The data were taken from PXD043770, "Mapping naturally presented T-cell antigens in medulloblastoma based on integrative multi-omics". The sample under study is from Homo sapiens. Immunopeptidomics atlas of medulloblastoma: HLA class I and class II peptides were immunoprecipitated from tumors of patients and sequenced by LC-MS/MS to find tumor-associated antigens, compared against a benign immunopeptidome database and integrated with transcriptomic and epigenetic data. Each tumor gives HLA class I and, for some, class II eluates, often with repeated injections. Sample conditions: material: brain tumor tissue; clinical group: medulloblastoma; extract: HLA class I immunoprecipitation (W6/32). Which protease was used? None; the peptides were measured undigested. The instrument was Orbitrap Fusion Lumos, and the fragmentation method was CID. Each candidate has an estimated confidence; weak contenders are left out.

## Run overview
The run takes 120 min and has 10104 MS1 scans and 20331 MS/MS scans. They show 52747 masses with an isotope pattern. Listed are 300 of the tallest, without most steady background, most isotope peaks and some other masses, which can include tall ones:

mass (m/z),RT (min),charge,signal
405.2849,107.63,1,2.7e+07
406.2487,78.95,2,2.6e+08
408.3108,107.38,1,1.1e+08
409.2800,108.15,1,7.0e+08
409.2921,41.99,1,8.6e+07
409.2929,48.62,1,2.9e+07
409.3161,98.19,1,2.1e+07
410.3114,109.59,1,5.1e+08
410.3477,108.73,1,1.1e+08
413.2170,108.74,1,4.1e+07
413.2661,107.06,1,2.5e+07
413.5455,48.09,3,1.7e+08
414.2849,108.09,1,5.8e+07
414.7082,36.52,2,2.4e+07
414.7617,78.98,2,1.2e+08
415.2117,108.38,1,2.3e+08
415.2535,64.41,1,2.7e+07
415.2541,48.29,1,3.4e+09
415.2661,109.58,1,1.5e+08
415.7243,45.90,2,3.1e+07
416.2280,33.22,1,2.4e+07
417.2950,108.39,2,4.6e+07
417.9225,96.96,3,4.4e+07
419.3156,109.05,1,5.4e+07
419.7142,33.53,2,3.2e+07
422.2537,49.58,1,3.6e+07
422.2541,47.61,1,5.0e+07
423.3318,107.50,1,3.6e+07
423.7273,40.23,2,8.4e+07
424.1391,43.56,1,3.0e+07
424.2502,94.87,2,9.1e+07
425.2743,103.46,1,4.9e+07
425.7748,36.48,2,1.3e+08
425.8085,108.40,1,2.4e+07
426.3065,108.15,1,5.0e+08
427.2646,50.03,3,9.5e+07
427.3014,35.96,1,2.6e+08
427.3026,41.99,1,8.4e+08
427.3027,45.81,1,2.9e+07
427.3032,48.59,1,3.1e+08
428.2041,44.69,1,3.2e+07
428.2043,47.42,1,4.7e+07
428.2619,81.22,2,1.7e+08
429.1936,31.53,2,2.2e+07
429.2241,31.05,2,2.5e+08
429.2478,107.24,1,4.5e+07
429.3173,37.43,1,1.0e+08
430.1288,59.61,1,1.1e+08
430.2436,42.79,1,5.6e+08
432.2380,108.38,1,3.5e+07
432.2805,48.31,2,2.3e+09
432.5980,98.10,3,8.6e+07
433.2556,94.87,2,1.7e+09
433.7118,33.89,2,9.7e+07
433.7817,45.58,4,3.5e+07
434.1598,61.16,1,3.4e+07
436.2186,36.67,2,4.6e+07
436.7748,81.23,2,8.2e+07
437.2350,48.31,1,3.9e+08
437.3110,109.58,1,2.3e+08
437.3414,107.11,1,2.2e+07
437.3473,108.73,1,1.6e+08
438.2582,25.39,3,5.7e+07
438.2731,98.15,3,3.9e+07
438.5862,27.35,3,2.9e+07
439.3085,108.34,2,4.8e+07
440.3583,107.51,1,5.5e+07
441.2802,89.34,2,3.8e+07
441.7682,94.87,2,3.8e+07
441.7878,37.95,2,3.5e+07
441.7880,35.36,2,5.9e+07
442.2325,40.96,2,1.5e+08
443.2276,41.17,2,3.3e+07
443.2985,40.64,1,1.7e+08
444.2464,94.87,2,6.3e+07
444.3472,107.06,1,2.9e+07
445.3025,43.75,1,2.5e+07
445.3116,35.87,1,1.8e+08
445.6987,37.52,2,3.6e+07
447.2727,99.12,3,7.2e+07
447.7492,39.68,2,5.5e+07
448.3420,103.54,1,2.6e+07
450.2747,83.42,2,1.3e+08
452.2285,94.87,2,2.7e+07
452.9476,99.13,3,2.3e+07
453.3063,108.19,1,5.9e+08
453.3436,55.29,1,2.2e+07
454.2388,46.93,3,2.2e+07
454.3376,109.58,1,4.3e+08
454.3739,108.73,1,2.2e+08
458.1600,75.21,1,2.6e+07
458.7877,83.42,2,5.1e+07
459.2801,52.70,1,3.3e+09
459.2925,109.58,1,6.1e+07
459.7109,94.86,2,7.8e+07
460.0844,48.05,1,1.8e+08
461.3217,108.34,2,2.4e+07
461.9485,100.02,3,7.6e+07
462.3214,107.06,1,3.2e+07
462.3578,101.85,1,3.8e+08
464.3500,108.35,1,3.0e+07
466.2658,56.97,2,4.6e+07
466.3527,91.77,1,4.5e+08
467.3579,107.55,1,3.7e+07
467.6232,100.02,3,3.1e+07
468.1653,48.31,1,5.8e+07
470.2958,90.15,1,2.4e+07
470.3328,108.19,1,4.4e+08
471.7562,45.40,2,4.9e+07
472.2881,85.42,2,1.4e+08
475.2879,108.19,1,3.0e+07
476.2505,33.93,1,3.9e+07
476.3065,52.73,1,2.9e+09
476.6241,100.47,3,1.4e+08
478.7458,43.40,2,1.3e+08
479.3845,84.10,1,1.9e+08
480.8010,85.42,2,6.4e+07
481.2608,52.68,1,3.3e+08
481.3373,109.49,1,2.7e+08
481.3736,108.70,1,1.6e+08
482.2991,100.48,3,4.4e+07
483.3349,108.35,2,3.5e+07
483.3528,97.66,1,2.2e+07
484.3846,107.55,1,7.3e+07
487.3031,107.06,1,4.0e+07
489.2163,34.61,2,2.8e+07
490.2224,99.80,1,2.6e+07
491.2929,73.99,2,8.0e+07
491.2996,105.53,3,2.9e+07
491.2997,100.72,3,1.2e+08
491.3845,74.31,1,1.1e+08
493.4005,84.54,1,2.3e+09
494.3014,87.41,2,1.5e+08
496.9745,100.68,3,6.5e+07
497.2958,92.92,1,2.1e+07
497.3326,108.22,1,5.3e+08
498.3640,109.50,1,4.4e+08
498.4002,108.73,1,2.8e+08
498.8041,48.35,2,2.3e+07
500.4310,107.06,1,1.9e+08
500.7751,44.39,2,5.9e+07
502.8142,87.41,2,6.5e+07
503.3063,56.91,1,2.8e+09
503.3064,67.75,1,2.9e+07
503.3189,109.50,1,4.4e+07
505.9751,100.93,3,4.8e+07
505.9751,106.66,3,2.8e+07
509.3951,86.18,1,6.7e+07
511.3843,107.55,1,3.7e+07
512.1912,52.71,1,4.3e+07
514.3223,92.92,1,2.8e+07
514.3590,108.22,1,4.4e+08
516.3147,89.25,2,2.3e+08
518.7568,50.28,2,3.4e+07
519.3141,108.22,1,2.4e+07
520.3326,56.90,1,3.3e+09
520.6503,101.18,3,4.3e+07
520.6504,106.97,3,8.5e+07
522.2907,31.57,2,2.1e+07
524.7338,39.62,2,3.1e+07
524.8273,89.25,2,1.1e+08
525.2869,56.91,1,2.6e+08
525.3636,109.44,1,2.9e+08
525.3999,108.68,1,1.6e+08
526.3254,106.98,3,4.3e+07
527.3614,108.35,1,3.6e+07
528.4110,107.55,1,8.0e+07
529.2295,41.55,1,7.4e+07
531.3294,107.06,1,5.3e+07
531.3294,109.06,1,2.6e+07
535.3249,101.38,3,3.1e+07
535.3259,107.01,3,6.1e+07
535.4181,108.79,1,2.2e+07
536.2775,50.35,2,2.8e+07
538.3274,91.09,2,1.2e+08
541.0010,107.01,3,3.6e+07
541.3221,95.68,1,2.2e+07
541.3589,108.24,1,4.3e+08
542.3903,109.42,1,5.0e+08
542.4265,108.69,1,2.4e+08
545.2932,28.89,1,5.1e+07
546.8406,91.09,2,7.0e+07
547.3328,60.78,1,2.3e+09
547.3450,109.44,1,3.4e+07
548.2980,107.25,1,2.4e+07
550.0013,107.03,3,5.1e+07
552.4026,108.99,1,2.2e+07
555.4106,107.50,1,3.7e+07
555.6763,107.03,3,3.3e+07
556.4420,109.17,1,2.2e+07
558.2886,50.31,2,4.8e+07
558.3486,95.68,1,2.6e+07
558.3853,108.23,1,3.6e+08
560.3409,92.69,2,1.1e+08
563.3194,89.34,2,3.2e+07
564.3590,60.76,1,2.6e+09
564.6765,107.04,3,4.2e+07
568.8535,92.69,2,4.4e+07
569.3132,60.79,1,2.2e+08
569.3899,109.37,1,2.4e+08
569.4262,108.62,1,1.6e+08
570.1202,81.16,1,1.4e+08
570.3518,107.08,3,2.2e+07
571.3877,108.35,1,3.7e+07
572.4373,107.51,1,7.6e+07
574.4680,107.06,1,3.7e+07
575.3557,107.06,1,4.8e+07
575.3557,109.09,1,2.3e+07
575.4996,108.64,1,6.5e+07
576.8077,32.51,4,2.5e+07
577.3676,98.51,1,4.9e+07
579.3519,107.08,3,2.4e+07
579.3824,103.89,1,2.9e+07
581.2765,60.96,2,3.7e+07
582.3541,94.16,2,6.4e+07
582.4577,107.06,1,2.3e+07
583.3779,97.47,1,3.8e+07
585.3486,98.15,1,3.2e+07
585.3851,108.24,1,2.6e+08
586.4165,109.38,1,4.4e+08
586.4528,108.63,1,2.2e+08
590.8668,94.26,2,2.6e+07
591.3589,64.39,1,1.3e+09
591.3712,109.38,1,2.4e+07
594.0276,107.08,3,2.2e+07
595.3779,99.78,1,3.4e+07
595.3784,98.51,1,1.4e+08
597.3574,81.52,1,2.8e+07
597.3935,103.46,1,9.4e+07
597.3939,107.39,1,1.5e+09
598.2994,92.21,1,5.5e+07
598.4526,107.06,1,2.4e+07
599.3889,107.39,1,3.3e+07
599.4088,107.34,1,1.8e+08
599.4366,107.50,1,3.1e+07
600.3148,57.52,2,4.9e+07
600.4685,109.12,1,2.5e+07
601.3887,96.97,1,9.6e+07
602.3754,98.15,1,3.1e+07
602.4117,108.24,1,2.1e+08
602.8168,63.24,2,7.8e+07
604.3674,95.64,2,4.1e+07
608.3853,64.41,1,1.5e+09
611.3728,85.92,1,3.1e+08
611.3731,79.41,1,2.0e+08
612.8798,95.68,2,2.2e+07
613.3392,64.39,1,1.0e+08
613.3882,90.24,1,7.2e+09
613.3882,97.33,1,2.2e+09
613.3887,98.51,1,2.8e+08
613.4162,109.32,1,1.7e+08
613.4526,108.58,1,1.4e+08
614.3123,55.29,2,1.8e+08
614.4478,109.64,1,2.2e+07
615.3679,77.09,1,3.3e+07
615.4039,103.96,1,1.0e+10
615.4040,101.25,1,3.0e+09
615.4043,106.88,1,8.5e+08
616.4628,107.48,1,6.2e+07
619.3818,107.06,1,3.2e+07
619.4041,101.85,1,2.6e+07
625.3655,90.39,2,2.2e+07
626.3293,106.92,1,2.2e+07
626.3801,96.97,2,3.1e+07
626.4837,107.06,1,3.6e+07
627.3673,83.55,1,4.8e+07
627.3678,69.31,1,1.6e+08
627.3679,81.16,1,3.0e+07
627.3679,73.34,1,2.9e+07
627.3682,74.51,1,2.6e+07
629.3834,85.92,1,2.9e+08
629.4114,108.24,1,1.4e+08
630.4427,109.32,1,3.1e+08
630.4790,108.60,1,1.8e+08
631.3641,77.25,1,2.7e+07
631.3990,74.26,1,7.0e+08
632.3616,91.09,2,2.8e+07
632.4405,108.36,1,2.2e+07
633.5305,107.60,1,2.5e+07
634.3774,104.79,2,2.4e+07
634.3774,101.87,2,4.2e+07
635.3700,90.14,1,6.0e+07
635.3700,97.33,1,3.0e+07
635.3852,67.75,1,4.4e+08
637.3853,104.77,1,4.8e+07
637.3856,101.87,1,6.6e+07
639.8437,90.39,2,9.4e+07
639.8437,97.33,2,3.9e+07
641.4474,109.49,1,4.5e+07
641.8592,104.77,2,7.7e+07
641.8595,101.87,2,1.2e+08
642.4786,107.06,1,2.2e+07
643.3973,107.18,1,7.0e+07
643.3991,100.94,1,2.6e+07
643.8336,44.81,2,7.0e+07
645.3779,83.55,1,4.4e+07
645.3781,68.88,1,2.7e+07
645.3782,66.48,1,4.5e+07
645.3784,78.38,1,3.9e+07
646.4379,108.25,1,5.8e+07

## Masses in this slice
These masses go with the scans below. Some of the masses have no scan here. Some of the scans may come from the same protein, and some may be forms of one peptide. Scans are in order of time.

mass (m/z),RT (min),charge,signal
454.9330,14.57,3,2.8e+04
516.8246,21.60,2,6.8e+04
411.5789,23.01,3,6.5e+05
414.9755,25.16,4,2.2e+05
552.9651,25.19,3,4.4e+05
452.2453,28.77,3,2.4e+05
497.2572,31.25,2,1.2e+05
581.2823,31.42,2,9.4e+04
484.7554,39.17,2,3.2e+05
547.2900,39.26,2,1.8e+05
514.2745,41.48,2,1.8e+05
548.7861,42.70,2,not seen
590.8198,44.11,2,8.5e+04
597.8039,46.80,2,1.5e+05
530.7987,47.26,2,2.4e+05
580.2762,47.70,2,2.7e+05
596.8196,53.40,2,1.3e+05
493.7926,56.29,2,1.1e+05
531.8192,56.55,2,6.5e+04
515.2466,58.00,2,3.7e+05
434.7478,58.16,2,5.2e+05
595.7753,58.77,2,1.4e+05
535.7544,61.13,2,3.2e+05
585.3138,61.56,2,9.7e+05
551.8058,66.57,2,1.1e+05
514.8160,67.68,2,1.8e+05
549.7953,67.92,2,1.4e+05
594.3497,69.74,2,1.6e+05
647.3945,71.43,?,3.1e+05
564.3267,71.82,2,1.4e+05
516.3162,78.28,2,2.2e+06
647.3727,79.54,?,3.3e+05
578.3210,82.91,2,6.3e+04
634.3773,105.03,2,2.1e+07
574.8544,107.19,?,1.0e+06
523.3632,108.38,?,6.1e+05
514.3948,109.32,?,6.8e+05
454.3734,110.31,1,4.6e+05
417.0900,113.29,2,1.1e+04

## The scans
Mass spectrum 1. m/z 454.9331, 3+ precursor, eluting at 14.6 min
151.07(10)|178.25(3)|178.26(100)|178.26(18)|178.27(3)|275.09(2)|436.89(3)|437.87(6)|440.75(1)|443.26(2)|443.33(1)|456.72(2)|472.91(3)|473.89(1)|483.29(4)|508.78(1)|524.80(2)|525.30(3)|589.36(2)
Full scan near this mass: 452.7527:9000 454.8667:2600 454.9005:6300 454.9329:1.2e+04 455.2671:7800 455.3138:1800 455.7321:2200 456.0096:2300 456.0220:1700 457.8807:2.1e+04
Candidates:
* GQKAPAQKAPAPKA [0.90]
Source protein: Large ribosomal subunit protein eL14 (RPL14, P50914)
Annotation: 483.29 y5+, 525.30 y11++, 589.36 y12++, 524.80 b11++, 440.75 b9++

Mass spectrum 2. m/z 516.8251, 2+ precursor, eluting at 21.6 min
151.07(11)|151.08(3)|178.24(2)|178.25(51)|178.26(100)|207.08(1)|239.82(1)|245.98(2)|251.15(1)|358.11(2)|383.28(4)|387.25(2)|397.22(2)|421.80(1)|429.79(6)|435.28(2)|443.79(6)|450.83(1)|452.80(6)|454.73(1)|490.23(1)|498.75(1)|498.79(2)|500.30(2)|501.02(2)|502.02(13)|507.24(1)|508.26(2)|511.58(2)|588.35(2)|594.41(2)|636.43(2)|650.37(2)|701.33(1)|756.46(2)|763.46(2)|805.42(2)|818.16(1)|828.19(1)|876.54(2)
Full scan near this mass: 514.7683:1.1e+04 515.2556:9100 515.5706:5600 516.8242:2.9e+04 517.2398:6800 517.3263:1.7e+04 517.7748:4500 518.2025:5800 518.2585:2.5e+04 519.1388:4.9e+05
Candidates:
* RIIPRHLQ [0.90]
Source protein: Histone H2A type 1-B/E (H2AC4, P04908) (or a close relative)
Annotation: 443.79 b7++, 383.28 b3+, 650.37 y5+, 763.46 y6+, 435.28 b7-NH3++, 756.46 b6-NH3+, 876.54 y7+, 387.25 b6++, 636.43 b5+, 397.22 y3+

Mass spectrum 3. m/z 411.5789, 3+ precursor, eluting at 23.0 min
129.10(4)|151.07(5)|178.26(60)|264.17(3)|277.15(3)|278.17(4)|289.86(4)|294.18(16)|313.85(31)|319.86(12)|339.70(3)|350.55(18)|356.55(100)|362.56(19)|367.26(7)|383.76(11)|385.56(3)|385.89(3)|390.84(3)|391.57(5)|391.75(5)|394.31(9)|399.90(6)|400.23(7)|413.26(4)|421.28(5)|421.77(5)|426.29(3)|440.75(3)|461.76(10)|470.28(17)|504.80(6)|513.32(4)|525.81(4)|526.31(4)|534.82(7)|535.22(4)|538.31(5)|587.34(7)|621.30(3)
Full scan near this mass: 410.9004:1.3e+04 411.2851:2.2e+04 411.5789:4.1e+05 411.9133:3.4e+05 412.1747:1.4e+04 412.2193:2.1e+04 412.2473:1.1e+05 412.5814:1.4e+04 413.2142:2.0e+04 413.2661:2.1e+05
Candidates:
* RIREIRDKF [0.90]
Source protein: Vigilin (HDLBP, Q00341)
Annotation: 470.28 b7++, 294.18 y2+, 461.76 b7-NH3++, 538.31 b4-NH3+, 525.81 b8-NH3++, 278.17 b4++, 277.15 y2-NH3+, 426.29 b3+, 339.70 y5++

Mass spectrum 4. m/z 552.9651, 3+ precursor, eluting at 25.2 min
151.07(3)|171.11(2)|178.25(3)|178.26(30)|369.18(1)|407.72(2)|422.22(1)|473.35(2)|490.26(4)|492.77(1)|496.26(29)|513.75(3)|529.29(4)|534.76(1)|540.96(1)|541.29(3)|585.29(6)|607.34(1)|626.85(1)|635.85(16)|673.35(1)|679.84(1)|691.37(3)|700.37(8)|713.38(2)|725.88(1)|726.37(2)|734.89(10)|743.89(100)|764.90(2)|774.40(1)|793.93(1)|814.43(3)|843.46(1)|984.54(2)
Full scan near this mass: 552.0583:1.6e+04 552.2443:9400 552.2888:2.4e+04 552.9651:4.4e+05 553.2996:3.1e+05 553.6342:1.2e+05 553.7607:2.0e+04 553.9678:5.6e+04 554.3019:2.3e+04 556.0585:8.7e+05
Candidates:
* AVSEGTKAVTKYTSSK [0.99]
Source protein: Histone H2B type 1-H (H2BC9, Q93079) (or a close relative)
Annotation: 743.89 y14++, 496.26 y14+++, 635.85 y12++, 734.89 y14-H2O++, 700.37 y13++, 585.29 y5+, 529.29 y15+++, 814.43 y7+, 691.37 y13-H2O++, 171.11 b2+, 713.38 y6+, 984.54 y9+, 407.72 y7++, 607.34 y11++, 843.46 b9+, 673.35 b7+, 369.18 b4-H2O+, 492.77 y9++, 422.22 y4+, 626.85 y12-H2O++

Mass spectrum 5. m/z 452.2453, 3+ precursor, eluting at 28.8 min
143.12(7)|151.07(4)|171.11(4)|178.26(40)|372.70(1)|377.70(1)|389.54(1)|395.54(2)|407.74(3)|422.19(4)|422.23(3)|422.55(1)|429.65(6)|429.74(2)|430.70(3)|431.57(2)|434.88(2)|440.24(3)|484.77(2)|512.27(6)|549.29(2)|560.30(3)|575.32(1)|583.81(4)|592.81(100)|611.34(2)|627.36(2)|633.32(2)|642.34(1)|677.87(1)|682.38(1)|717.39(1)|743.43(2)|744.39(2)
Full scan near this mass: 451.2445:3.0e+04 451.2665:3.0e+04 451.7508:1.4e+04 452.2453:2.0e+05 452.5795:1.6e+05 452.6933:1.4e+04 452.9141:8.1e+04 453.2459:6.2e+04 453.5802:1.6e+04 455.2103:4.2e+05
Against scan 4, the neutral mass is about 302.16 Da lighter. Recurring here: scan 4's b2+. Shifted by that mass, divided by the ion's charge: that scan's y7+ to 512.27 (y4+ here), y9+ to 682.38 (y6+ here), y12++ to 484.77 (y9++ here), y13++ to 549.29 (y10++ here), y14++ to 592.81 (y11++ here).
Candidates:
* AVSEGTKAVTKYT [0.99]
Source protein: Histone H2B type 1-H (H2BC9, Q93079) (or a close relative)
Annotation: 592.81 y11++, 143.12 a2+, 512.27 y4+, 583.81 y11-H2O++, 171.11 b2+, 422.23 b9++, 484.77 y9++, 549.29 y10++, 611.34 y5+, 395.54 y11+++, 744.39 b8+, 677.87 precursor++, 682.38 y6+, 372.70 b8++, 642.34 y12++

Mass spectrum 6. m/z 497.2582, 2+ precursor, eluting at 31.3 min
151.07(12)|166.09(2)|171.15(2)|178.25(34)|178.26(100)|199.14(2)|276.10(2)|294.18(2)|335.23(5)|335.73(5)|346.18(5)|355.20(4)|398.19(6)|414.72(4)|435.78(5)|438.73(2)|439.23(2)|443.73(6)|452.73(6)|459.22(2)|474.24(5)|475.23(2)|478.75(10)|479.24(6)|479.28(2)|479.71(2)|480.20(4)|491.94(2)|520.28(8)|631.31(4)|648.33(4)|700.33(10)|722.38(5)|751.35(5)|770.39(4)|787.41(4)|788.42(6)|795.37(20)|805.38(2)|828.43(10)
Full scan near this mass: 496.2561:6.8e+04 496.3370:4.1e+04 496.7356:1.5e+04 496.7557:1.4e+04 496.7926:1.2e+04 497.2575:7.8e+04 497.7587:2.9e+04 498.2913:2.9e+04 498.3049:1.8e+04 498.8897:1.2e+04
Candidates:
* VVM[Oxidation]QPEKF [0.99]
Source protein: Protein disulfide-isomerase A4 (PDIA4, P13667)
Annotation: 795.37 y6+, 828.43 b7+, 700.33 b6+, 520.28 y4+, 398.19 y6++, 346.18 b3+, 474.24 b4+, 631.31 y5-NH3+, 648.33 y5+, 355.20 PEK internal, 414.72 b7++, 294.18 y2+, 166.09 y1+, 199.14 b2+, 171.15 a2+

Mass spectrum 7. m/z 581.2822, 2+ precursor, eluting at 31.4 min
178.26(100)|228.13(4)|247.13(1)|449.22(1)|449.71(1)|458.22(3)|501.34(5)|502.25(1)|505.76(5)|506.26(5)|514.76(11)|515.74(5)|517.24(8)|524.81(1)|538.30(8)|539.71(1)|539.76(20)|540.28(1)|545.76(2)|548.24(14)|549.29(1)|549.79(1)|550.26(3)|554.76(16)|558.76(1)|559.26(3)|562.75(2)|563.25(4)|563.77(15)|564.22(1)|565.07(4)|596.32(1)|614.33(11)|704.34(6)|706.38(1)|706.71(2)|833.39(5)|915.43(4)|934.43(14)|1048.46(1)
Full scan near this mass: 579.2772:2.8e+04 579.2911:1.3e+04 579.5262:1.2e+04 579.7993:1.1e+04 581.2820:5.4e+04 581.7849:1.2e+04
Candidates:
* INTERPGM[Oxidation]LD [0.98]
Source protein: Acyl-CoA-binding protein (DBI, P07108)
Annotation: 548.24 y5+, 934.43 y8+, 614.33 b5+, 514.76 b9++, 704.34 y6+, 506.26 b9-NH3++, 515.74 y9-H2O++, 833.39 y7+, 505.76 b9-H2O++, 228.13 b2+, 915.43 b8+, 458.22 b4+, 449.22 b8-H2O++, 596.32 b5-H2O+, 449.71 b8-NH3++, 247.13 y2+, 1048.46 y9+

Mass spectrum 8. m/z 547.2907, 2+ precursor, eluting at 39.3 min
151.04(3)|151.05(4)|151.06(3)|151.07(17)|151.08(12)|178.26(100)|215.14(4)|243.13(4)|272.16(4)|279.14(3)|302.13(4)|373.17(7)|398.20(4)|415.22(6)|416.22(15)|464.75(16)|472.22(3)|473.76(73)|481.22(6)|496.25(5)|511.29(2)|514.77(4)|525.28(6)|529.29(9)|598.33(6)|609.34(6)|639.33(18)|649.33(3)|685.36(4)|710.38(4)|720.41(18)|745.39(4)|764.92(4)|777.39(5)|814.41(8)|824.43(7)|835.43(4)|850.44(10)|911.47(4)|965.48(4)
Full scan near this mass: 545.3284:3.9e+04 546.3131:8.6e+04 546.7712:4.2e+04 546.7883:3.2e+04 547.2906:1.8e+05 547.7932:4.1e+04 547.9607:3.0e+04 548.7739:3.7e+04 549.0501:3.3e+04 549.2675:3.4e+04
Candidates:
* [Acetyl]-ARNTLSSRF [0.90]
Source protein: Actin-related protein 2/3 complex subunit 5-like protein (ARPC5L, Q9BPX5)
Annotation: 464.75 b8++, 824.43 y7+, 598.33 b5+, 609.34 y5+, 496.25 y4+, 710.38 y6+, 911.47 b8-NH3+, 685.36 b6+

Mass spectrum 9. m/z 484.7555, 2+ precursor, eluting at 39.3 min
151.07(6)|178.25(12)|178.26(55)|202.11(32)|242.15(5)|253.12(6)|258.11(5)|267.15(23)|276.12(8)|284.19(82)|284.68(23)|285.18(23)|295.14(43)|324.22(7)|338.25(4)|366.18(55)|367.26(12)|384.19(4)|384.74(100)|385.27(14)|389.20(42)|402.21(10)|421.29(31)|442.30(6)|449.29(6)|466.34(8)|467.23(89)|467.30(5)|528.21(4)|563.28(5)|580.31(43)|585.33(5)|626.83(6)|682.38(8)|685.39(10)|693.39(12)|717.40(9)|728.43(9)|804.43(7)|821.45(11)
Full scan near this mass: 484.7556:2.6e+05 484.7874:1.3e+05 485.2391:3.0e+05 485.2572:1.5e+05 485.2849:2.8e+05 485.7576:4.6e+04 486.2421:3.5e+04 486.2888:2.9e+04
Candidates:
* ATNPPVIQE [0.99]
Source protein: Protein disulfide-isomerase A3 (PDIA3, P30101)
Annotation: 366.18 b4-H2O+, 580.31 b6+, 389.20 y3+, 693.39 b7+, 821.45 b8+, 682.38 y6+, 276.12 y2+, 804.43 b8-NH3+, 563.28 b6-NH3+, 585.33 y5+, 258.11 y2-H2O+, 384.19 b4+

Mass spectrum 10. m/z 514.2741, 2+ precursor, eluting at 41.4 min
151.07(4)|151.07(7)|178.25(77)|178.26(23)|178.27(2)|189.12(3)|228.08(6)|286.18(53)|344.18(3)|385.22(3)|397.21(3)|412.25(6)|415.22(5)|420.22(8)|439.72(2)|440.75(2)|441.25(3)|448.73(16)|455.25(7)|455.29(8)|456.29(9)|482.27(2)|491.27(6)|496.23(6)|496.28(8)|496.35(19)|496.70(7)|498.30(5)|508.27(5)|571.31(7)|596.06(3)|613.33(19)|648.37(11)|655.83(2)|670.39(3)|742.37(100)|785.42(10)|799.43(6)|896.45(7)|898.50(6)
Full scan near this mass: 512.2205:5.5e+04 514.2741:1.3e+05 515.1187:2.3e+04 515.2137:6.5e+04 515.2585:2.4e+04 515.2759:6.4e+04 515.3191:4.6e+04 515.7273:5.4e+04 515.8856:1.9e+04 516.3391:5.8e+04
Candidates:
* VERIDEPGL [0.99]
Source protein: Xaa-Pro dipeptidase (PEPD, P12955)
Annotation: 742.37 b6+, 286.18 y3+, 613.33 b5+, 448.73 b8++, 420.22 b7++, 896.45 b8+, 799.43 y7+, 498.30 b4+, 415.22 y4+, 189.12 y2+, 385.22 b3+, 397.21 y4-H2O+, 439.72 b8-H2O++

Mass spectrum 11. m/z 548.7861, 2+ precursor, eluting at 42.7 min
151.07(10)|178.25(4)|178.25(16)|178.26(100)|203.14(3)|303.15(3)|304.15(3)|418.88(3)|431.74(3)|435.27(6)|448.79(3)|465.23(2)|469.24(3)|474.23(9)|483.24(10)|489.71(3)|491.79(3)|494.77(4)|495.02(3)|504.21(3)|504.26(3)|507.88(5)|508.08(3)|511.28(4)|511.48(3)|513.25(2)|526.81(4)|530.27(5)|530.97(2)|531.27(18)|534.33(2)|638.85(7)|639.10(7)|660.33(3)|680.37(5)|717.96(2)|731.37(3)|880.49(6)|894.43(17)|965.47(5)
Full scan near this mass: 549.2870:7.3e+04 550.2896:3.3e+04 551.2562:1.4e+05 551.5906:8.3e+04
Candidates:
* SESISRAYAL [0.99]
Source protein: Phosphatidylinositol 3,4,5-trisphosphate 5-phosphatase 1 (INPP5D, Q92835)
Annotation: 894.43 b8+, 483.24 b9++, 474.23 b9-H2O++, 880.49 y8+, 965.47 b9+, 680.37 y6+, 203.14 y2+, 431.74 y8-H2O++, 731.37 b7+, 660.33 b6+

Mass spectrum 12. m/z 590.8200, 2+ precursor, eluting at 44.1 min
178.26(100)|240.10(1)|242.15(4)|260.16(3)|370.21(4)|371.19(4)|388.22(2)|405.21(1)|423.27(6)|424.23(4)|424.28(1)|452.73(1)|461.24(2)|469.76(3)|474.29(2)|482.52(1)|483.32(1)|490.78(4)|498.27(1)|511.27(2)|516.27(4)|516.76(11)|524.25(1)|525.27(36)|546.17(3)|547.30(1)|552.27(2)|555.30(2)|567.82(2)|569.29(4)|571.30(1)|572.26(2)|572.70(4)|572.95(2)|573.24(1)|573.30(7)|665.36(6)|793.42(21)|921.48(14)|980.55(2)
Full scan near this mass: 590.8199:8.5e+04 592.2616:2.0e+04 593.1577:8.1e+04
Candidates:
* AEITHLQQQL [0.98]
Source protein: Intersectin-1 (ITSN1, Q15811)
Annotation: 525.27 b9++, 793.42 b7+, 921.48 b8+, 516.76 b9-NH3++, 665.36 b6+, 242.15 y2-H2O+, 516.27 y4+, 371.19 y3-NH3+, 490.78 y8++, 370.21 y3-H2O+, 260.16 y2+, 552.27 b5+, 461.24 b8++, 388.22 y3+, 980.55 y8+, 555.30 y9++, 452.73 b8-NH3++, 498.27 y4-H2O+

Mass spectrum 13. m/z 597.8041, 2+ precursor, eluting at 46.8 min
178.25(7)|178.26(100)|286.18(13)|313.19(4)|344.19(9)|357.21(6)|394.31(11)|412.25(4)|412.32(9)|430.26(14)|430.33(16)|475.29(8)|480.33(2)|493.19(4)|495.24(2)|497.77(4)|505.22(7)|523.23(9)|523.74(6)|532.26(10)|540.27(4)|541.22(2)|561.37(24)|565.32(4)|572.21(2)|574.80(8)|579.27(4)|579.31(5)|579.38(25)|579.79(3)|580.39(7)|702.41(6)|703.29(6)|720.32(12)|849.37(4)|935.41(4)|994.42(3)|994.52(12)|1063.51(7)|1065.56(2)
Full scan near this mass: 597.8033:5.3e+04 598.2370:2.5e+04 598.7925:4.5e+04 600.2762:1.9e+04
Candidates:
* AEYENLTNKL [0.99]
Source protein: Ninein (NIN, Q8N4C6)
Annotation: 286.18 y5-NH3++, 720.32 b6+, 994.52 y8+, 532.26 b9++, 344.19 TNK internal, 475.29 y4+, 1063.51 b9+, 357.21 y3-NH3+, 703.29 b6-NH3+, 702.41 y6+, 523.74 b9-NH3++, 497.77 y8++, 493.19 b4+, 935.41 b8+

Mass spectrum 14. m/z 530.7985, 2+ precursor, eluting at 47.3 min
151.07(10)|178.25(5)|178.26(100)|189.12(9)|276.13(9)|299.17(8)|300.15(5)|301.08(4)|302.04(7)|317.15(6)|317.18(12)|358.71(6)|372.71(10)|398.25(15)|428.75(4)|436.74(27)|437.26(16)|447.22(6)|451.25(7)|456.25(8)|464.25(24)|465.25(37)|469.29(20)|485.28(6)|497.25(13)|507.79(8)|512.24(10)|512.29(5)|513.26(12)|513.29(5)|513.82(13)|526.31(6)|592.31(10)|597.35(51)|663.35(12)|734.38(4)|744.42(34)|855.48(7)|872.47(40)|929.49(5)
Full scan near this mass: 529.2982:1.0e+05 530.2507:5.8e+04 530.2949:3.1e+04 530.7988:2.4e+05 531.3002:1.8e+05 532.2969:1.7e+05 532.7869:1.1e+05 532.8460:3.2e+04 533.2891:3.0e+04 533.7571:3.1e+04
Candidates:
* ARVAAGAFQGL [0.99]
Source protein: Leucine-rich alpha-2-glycoprotein (LRG1, P02750)
Annotation: 597.35 b7+, 872.47 b9+, 465.25 b10++, 744.42 b8+, 436.74 b9++, 464.25 y4+, 469.29 b5+, 398.25 b4+, 663.35 y7+, 317.18 y3+, 592.31 y6+, 372.71 b8++, 276.13 FQ internal, 189.12 y2+, 456.25 b10-H2O++, 299.17 y3-H2O+, 447.22 y4-NH3+, 526.31 b6+, 300.15 y3-NH3+, 929.49 b10+, 734.38 y8+

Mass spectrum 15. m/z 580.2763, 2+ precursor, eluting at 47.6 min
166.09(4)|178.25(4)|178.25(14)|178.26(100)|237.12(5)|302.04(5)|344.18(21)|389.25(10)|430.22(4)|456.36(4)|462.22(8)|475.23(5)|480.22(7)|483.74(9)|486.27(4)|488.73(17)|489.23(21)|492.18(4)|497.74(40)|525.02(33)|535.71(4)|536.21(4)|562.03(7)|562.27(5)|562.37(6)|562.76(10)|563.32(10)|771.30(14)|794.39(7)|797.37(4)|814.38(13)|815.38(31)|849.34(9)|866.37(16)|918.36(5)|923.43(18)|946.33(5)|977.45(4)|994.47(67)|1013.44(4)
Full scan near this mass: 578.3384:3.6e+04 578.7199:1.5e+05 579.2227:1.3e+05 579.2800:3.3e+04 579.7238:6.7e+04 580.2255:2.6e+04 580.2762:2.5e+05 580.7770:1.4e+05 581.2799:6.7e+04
Candidates:
* KLFNGSM[Oxidation]EAF [0.99]
Source protein: SLIT-ROBO Rho GTPase-activating protein 3 (SRGAP3, O43295)
Annotation: 994.47 b9+, 497.74 b9++, 489.23 b9-NH3++, 923.43 b8+, 488.73 b9-H2O++, 771.30 y7+, 389.25 b3+, 462.22 b8++, 794.39 b7+, 918.36 y8+, 237.12 y2+, 166.09 y1+, 1013.44 y9-H2O+, 486.27 b4-NH3+, 977.45 b9-NH3+

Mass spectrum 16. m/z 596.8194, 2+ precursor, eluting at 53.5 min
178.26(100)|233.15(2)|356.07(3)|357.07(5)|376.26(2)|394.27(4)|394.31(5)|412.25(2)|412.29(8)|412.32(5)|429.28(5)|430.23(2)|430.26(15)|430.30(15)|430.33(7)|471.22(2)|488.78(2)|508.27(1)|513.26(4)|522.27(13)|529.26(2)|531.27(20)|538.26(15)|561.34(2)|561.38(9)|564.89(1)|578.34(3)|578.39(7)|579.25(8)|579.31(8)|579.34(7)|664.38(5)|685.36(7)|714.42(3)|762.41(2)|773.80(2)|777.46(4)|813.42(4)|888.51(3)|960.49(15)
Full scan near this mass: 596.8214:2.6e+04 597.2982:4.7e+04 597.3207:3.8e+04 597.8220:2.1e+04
Candidates:
* SEAQLRQFTL [0.99]
Source protein: Sphingomyelin phosphodiesterase 4 (SMPD4, Q9NXE4)
Annotation: 531.27 b9++, 960.49 b8+, 522.27 b9-H2O++, 685.36 b6+, 664.38 y5+, 777.46 y6+, 813.42 b7+, 233.15 y2+, 529.26 b5+, 488.78 y8++, 508.27 y4+

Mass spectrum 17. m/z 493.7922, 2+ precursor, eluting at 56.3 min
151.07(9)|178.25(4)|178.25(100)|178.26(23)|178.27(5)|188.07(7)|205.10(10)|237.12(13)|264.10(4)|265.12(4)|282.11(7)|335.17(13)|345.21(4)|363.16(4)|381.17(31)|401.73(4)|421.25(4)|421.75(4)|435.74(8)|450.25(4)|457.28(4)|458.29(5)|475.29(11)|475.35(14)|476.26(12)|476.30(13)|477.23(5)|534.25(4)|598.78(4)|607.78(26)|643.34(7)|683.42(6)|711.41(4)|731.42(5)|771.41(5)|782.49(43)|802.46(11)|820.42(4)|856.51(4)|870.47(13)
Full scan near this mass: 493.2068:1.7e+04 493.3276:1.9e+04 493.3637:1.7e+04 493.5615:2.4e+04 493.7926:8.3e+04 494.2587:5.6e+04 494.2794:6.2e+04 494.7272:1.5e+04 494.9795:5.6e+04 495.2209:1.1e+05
Candidates:
* ALAGTRLVW [0.99]
Source protein: Glutaredoxin-2, mitochondrial (GLRX2, Q9NS18)
Annotation: 782.49 b8+, 802.46 y7+, 205.10 y1+, 683.42 b7+, 731.42 y6+, 401.73 y7++
Another precursor seems to contribute: YLPPATQVV (2+), giving 345.21 y3+, 643.34 b6+, 711.41 y7+, 771.41 b7+, 870.47 b8+

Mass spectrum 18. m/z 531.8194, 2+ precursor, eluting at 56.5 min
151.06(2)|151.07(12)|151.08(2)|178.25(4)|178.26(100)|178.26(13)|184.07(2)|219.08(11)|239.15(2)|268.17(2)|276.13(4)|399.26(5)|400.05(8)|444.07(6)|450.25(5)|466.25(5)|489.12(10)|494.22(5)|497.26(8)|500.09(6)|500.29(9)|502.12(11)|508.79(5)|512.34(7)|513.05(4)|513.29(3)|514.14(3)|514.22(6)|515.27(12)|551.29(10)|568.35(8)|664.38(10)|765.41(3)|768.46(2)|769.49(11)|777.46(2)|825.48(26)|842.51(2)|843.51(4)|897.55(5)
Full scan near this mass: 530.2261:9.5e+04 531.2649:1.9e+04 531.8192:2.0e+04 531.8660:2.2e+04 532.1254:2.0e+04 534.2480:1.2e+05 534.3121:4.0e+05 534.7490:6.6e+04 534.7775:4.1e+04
Candidates:
* ATLLITRQF [0.99]
Source protein: Anoctamin-8 (ANO8, Q9HCE9)
Annotation: 769.49 b7+, 664.38 y5+, 551.29 y4+, 512.34 b5+, 399.26 b4+, 897.55 b8+, 450.25 y3+, 276.13 y2-H2O+, 268.17 b3-H2O+, 777.46 y6+

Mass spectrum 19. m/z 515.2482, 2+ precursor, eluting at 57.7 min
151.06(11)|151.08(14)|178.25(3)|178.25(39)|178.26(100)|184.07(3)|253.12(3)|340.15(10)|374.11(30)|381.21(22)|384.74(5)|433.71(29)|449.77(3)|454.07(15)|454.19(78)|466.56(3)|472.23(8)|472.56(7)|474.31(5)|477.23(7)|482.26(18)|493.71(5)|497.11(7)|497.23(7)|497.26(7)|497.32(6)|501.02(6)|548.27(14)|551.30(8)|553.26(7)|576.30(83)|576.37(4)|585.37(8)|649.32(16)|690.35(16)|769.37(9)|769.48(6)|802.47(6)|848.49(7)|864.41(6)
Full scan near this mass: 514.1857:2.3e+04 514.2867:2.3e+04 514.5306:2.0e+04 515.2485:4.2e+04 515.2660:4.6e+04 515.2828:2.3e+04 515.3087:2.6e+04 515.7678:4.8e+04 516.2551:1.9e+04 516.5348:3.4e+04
Candidates:
* AEIYVNSSF [0.99]
Source protein: Broad substrate specificity ATP-binding cassette transporter ABCG2 (ABCG2, Q9UNQ0)
Annotation: 576.30 b5+, 454.19 y4+, 690.35 b6+, 340.15 y3+, 477.23 b4+, 553.26 y5+, 864.41 b8+, 253.12 y2+

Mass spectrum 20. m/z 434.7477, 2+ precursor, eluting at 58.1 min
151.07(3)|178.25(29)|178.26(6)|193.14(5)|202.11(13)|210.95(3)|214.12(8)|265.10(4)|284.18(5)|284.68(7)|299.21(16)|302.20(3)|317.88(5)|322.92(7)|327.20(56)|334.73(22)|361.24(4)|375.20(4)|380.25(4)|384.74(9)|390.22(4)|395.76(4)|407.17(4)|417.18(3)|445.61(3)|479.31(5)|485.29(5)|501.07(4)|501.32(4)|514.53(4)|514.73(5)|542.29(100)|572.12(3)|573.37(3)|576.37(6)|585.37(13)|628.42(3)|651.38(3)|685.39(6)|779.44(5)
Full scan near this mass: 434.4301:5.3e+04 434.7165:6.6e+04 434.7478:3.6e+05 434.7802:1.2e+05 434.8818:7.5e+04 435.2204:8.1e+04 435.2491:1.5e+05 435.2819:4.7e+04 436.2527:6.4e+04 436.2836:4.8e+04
Candidates:
* GGVLPNIQA [0.98]
Source protein: Histone H2A type 1-B/E (H2AC4, P04908) (or a close relative)
Annotation: 542.29 y5+, 327.20 b4+, 299.21 a4+, 214.12 b3+, 779.44 b8+, 651.38 b7+

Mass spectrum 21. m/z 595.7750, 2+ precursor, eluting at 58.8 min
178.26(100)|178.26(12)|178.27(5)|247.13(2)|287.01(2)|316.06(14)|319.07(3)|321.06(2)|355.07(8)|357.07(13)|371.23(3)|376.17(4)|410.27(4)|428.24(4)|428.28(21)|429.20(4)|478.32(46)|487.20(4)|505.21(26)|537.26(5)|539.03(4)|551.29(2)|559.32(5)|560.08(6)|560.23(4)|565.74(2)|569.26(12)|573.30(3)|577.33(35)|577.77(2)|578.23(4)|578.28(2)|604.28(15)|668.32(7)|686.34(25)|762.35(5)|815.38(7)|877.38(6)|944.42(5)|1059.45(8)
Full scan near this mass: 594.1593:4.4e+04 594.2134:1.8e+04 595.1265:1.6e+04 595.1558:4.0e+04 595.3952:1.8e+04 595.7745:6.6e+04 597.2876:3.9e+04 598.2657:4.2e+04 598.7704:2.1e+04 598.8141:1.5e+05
Candidates:
* VDVDGTVEEDL [0.99]
Source protein: Endoplasmin (HSP90B1, P14625)
Annotation: 505.21 y4+, 686.34 b7+, 604.28 y5+, 569.26 b6-H2O+, 1059.45 b10+, 668.32 b7-H2O+, 815.38 b8+, 877.38 y8+, 762.35 y7+, 944.42 b9+, 376.17 y3+, 487.20 y4-H2O+, 429.20 b4+, 247.13 y2+

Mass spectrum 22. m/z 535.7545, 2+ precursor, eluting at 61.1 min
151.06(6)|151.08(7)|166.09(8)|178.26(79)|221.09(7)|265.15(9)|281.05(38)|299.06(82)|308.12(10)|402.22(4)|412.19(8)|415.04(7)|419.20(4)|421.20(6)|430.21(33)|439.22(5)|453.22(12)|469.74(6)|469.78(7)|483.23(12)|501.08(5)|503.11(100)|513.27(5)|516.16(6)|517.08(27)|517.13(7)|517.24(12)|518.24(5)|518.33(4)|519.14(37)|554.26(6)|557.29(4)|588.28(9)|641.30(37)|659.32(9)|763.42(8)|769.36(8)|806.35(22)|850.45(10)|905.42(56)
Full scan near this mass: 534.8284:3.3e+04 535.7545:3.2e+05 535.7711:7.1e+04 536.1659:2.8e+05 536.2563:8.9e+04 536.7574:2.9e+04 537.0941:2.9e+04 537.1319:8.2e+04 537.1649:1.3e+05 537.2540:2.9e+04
Candidates:
* AVMGASAAM[Oxidation]VF [0.99]
Source protein: V-type proton ATPase 16 kDa proteolipid subunit c (ATP6V0C, P27449)
Annotation: 905.42 b10+, 641.30 y6+, 430.21 b5+, 806.35 b9+, 483.23 y4+, 517.24 b6+, 588.28 b7+, 265.15 y2+, 659.32 b8+, 166.09 y1+, 769.36 y8+, 412.19 y3+, 554.26 y5+, 402.22 a5+

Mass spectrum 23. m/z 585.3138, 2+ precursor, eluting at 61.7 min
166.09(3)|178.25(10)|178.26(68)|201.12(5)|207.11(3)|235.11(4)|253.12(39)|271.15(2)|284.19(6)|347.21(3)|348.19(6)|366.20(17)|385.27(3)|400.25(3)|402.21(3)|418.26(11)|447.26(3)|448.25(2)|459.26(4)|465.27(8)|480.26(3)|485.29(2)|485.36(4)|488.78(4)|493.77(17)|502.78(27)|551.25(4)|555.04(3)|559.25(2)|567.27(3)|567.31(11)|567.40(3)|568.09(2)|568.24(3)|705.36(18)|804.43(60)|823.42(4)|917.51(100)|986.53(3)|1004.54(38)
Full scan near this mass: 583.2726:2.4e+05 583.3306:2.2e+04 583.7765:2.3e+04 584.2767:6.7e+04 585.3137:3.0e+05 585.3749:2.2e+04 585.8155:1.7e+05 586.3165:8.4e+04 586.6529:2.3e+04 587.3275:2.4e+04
Candidates:
* KAFTEGAVLSF [0.99]
Source protein: Broad substrate specificity ATP-binding cassette transporter ABCG2 (ABCG2, Q9UNQ0)
Annotation: 917.51 b9+, 804.43 b8+, 253.12 y2+, 1004.54 b10+, 502.78 b10++, 705.36 b7+, 366.20 y3+, 493.77 b10-H2O++, 465.27 y4+, 348.19 y3-H2O+, 201.12 LS internal, 823.42 y8+, 235.11 y2-H2O+, 459.26 b9++, 447.26 y4-H2O+, 986.53 b10-H2O+, 166.09 y1+, 347.21 b3+, 448.25 b4+

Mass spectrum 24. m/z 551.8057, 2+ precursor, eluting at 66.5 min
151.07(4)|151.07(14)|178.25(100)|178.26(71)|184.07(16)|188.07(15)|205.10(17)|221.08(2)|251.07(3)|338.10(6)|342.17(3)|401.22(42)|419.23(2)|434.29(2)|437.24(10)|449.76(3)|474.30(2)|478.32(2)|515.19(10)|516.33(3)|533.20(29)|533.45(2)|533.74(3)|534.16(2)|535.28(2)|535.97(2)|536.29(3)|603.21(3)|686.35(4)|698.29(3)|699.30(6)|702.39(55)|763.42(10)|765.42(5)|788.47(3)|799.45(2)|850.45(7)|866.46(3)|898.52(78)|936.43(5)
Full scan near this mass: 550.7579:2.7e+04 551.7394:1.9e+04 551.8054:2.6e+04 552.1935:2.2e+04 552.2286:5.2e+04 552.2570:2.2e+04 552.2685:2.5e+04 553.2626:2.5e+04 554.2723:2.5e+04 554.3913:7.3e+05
Candidates:
* RLFVGEPVW [0.99]
Source protein: Acireductone dioxygenase (ADI1, Q9BV57)
Annotation: 898.52 b8+, 702.39 b6+, 401.22 y3+, 205.10 y1+, 686.35 y6+, 516.33 b4+, 449.76 b8++, 799.45 b7+

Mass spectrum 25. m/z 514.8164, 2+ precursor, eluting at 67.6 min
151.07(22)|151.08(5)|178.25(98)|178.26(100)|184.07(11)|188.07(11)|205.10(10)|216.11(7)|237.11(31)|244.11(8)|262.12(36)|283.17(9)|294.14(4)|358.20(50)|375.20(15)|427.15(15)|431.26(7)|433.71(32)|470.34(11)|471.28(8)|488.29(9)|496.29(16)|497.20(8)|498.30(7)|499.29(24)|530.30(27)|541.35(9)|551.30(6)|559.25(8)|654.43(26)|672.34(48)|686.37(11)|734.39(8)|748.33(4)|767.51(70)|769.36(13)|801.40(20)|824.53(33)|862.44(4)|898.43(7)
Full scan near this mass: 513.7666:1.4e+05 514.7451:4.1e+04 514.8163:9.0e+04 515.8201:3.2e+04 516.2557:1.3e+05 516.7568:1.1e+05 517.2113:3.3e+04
Candidates:
* VARTLLLGW [0.99]
Source protein: Tissue factor (F3, P13726)
Annotation: 767.51 b7+, 262.12 y2+, 824.53 b8+, 654.43 b6+, 375.20 y3+, 205.10 y1+, 488.29 y4+, 541.35 b5+, 244.11 y2-H2O+

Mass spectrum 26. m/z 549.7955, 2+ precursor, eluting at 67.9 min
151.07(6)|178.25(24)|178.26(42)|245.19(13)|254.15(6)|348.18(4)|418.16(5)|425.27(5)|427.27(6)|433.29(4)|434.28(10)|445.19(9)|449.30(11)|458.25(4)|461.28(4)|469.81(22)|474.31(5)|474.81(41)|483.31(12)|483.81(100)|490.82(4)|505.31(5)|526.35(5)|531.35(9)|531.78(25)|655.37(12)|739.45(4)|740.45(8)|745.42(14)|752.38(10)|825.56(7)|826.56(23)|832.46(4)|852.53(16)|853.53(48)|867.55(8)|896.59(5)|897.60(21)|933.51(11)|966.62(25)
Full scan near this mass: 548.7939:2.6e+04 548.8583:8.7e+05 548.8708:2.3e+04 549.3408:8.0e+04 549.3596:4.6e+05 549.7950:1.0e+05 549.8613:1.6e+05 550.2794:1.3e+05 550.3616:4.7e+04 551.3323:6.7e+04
Candidates:
* KLADFGLSTF [0.90]
Source protein: Receptor-interacting serine/threonine-protein kinase 3 (RIPK3, Q9Y572)
Annotation: 745.42 b7+, 933.51 b9+, 832.46 b8+, 458.25 b9-H2O++

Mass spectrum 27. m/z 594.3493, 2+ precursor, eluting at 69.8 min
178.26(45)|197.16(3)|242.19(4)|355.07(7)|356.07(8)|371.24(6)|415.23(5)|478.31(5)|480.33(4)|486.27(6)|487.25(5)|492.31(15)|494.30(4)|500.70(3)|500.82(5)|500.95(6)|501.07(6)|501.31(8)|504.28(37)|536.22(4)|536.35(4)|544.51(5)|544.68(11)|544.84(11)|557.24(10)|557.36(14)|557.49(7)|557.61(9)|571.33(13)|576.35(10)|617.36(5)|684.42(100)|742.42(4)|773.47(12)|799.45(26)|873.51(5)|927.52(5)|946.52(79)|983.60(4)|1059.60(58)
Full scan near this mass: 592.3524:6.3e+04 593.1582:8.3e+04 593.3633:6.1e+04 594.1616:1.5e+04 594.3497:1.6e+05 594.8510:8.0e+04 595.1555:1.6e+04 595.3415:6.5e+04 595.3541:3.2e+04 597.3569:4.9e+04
Candidates:
* KLFDIRPIW [0.99]
Source protein: General transcription factor 3C polypeptide 5 (GTF3C5, Q9Y5Q8)
Annotation: 684.42 y5+, 946.52 y7+, 1059.60 y8+, 504.28 b4+, 799.45 y6+, 492.31 b8++, 571.33 y4+, 773.47 b6+, 486.27 b4-H2O+, 371.24 b3-H2O+, 487.25 b4-NH3+, 415.23 y3+, 617.36 b5+, 242.19 b2+, 983.60 b8+, 480.33 IRPI internal

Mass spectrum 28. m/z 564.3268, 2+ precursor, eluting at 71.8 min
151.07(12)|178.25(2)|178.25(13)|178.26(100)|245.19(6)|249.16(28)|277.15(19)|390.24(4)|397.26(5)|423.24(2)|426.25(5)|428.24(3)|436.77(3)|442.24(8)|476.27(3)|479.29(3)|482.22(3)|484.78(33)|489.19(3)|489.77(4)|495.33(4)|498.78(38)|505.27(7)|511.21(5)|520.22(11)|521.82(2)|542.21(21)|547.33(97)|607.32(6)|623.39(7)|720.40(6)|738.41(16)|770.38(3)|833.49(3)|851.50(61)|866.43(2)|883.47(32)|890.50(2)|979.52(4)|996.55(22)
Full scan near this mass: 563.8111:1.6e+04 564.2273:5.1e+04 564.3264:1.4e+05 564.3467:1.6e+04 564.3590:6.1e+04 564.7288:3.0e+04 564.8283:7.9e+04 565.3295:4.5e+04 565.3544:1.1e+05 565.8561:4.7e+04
Candidates:
* YLLDQHILI [0.99]
Source protein: Phosphatidylinositol 3,4,5-trisphosphate 5-phosphatase 1 (INPP5D, Q92835)
Annotation: 851.50 y7+, 498.78 b8++, 883.47 b7+, 249.16 a2+, 996.55 b8+, 277.15 b2+, 738.41 y6+, 442.24 b7++, 505.27 b4+, 623.39 y5+, 720.40 y6-H2O+, 245.19 y2+, 426.25 y7++, 489.77 b8-H2O++, 979.52 b8-NH3+, 495.33 y4+, 390.24 b3+, 770.38 b6+, 833.49 y7-H2O+, 866.43 b7-NH3+

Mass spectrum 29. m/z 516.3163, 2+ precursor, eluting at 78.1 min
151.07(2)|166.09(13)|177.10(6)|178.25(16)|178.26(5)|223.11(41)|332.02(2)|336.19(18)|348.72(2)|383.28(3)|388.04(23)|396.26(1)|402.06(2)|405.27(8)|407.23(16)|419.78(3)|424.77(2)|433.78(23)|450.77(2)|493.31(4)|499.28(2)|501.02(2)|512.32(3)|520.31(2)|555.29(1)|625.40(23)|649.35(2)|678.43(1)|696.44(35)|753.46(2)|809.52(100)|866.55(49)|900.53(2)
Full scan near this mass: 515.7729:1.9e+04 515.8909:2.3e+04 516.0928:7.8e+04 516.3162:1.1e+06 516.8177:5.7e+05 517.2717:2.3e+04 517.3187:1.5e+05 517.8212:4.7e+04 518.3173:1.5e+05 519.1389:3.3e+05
Candidates:
* RLLEIALGF [0.99]
Source protein: Fibrillin-1 (FBN1, P35555)
Annotation: 809.52 b7+, 866.55 b8+, 223.11 y2+, 696.44 b6+, 433.78 b8++, 625.40 b5+, 336.19 y3+, 407.23 y4+, 166.09 y1+, 405.27 b7++, 383.28 b3+, 512.32 b4+, 520.31 y5+, 424.77 b8-H2O++, 348.72 b6++, 649.35 y6+, 396.26 b7-H2O++, 678.43 b6-H2O+

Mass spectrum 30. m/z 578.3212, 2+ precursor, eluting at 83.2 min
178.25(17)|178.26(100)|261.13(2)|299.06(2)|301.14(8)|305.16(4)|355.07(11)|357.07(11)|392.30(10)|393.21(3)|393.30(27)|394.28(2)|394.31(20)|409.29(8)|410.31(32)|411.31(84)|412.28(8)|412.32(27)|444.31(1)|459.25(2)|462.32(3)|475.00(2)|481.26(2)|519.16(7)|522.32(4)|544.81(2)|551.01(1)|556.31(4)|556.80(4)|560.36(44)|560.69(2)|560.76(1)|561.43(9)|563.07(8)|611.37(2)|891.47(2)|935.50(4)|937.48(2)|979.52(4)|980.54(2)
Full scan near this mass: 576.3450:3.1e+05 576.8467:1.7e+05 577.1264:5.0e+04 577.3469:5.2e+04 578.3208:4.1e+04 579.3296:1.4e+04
Candidates: no reliable match

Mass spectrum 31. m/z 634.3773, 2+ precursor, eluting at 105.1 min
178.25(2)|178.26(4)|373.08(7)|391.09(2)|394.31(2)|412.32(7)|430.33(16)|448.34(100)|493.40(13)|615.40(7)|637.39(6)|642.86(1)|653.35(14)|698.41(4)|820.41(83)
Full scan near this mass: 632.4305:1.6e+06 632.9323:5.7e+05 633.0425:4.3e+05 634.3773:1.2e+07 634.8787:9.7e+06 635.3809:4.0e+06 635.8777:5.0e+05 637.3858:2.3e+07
Candidates: no reliable match

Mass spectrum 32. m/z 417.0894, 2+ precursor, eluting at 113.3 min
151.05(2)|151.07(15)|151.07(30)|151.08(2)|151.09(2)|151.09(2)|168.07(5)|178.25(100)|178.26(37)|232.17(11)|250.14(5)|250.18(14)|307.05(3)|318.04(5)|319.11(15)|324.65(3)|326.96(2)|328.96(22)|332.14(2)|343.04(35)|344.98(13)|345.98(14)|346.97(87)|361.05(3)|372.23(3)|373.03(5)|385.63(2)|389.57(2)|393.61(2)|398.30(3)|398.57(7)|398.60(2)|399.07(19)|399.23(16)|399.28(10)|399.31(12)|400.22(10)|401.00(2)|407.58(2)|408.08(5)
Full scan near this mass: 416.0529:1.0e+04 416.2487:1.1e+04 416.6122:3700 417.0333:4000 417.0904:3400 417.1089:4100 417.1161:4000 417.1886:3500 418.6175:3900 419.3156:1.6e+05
Candidates: not identified

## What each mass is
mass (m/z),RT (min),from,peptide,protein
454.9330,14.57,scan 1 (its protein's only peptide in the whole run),GQKAPAQKAPAPKA,RPL14 (rests on one peptide)
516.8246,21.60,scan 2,RIIPRHLQ,H2AC4 (or a close relative)
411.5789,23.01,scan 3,RIREIRDKF,HDLBP
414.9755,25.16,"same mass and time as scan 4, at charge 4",AVSEGTKAVTKYTSSK,H2BC9 (or a close relative)
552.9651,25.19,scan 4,AVSEGTKAVTKYTSSK,H2BC9 (or a close relative)
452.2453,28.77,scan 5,AVSEGTKAVTKYT,H2BC9 (or a close relative)
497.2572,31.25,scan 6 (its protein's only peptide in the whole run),VVM[Oxidation]QPEKF,PDIA4 (rests on one peptide)
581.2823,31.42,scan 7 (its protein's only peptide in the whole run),INTERPGM[Oxidation]LD,DBI (rests on one peptide)
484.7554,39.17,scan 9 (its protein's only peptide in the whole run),ATNPPVIQE,PDIA3 (rests on one peptide)
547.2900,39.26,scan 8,[Acetyl]-ARNTLSSRF,ARPC5L
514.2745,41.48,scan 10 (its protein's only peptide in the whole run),VERIDEPGL,PEPD (rests on one peptide)
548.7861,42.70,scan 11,SESISRAYAL,INPP5D
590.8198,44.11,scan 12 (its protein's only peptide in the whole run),AEITHLQQQL,ITSN1 (rests on one peptide)
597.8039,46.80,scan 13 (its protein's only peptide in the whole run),AEYENLTNKL,NIN (rests on one peptide)
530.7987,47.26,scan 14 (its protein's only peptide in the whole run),ARVAAGAFQGL,LRG1 (rests on one peptide)
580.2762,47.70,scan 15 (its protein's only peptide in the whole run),KLFNGSM[Oxidation]EAF,SRGAP3 (rests on one peptide)
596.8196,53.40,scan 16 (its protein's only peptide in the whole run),SEAQLRQFTL,SMPD4 (rests on one peptide)
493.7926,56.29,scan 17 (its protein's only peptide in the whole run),ALAGTRLVW,GLRX2 (rests on one peptide)
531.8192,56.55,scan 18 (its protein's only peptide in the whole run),ATLLITRQF,ANO8 (rests on one peptide)
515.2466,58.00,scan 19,AEIYVNSSF,ABCG2
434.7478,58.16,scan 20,GGVLPNIQA,H2AC4 (or a close relative)
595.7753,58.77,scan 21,VDVDGTVEEDL,HSP90B1
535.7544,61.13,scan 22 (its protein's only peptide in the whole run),AVMGASAAM[Oxidation]VF,ATP6V0C (rests on one peptide)
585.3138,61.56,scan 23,KAFTEGAVLSF,ABCG2
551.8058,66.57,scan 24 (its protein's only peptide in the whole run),RLFVGEPVW,ADI1 (rests on one peptide)
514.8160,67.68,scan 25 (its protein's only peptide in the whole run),VARTLLLGW,F3 (rests on one peptide)
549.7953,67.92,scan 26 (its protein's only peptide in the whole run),KLADFGLSTF,RIPK3 (rests on one peptide)
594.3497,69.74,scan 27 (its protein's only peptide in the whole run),KLFDIRPIW,GTF3C5 (rests on one peptide)
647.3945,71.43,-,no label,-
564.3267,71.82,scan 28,YLLDQHILI,INPP5D
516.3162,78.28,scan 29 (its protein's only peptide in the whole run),RLLEIALGF,FBN1 (rests on one peptide)
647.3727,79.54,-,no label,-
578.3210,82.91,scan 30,no label,-
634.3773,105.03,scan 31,no label,-
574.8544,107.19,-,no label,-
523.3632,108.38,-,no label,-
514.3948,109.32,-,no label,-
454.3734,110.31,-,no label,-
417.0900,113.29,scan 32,no label,-

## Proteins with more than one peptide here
- Scans 2 and 20: 2 peptides of Histone H2A type 1-B/E (H2AC4, P04908). These scans cover residues 78-85 and 106-114 of its 130 residues. Each could also come from a close relative.
- Scans 4 and 5: 2 peptides of Histone H2B type 1-H (H2BC9, Q93079). These scans cover residues 111-126 of its 126 residues. Each could also come from a close relative.
- Scans 11 and 28: 2 peptides of Phosphatidylinositol 3,4,5-trisphosphate 5-phosphatase 1 (INPP5D, Q92835). These scans cover residues 33-42 and 796-804 of its 1189 residues.
- Scans 19 and 23: 2 peptides of Broad substrate specificity ATP-binding cassette transporter ABCG2 (ABCG2, Q9UNQ0). These scans cover residues 29-39 and 333-341 of its 655 residues.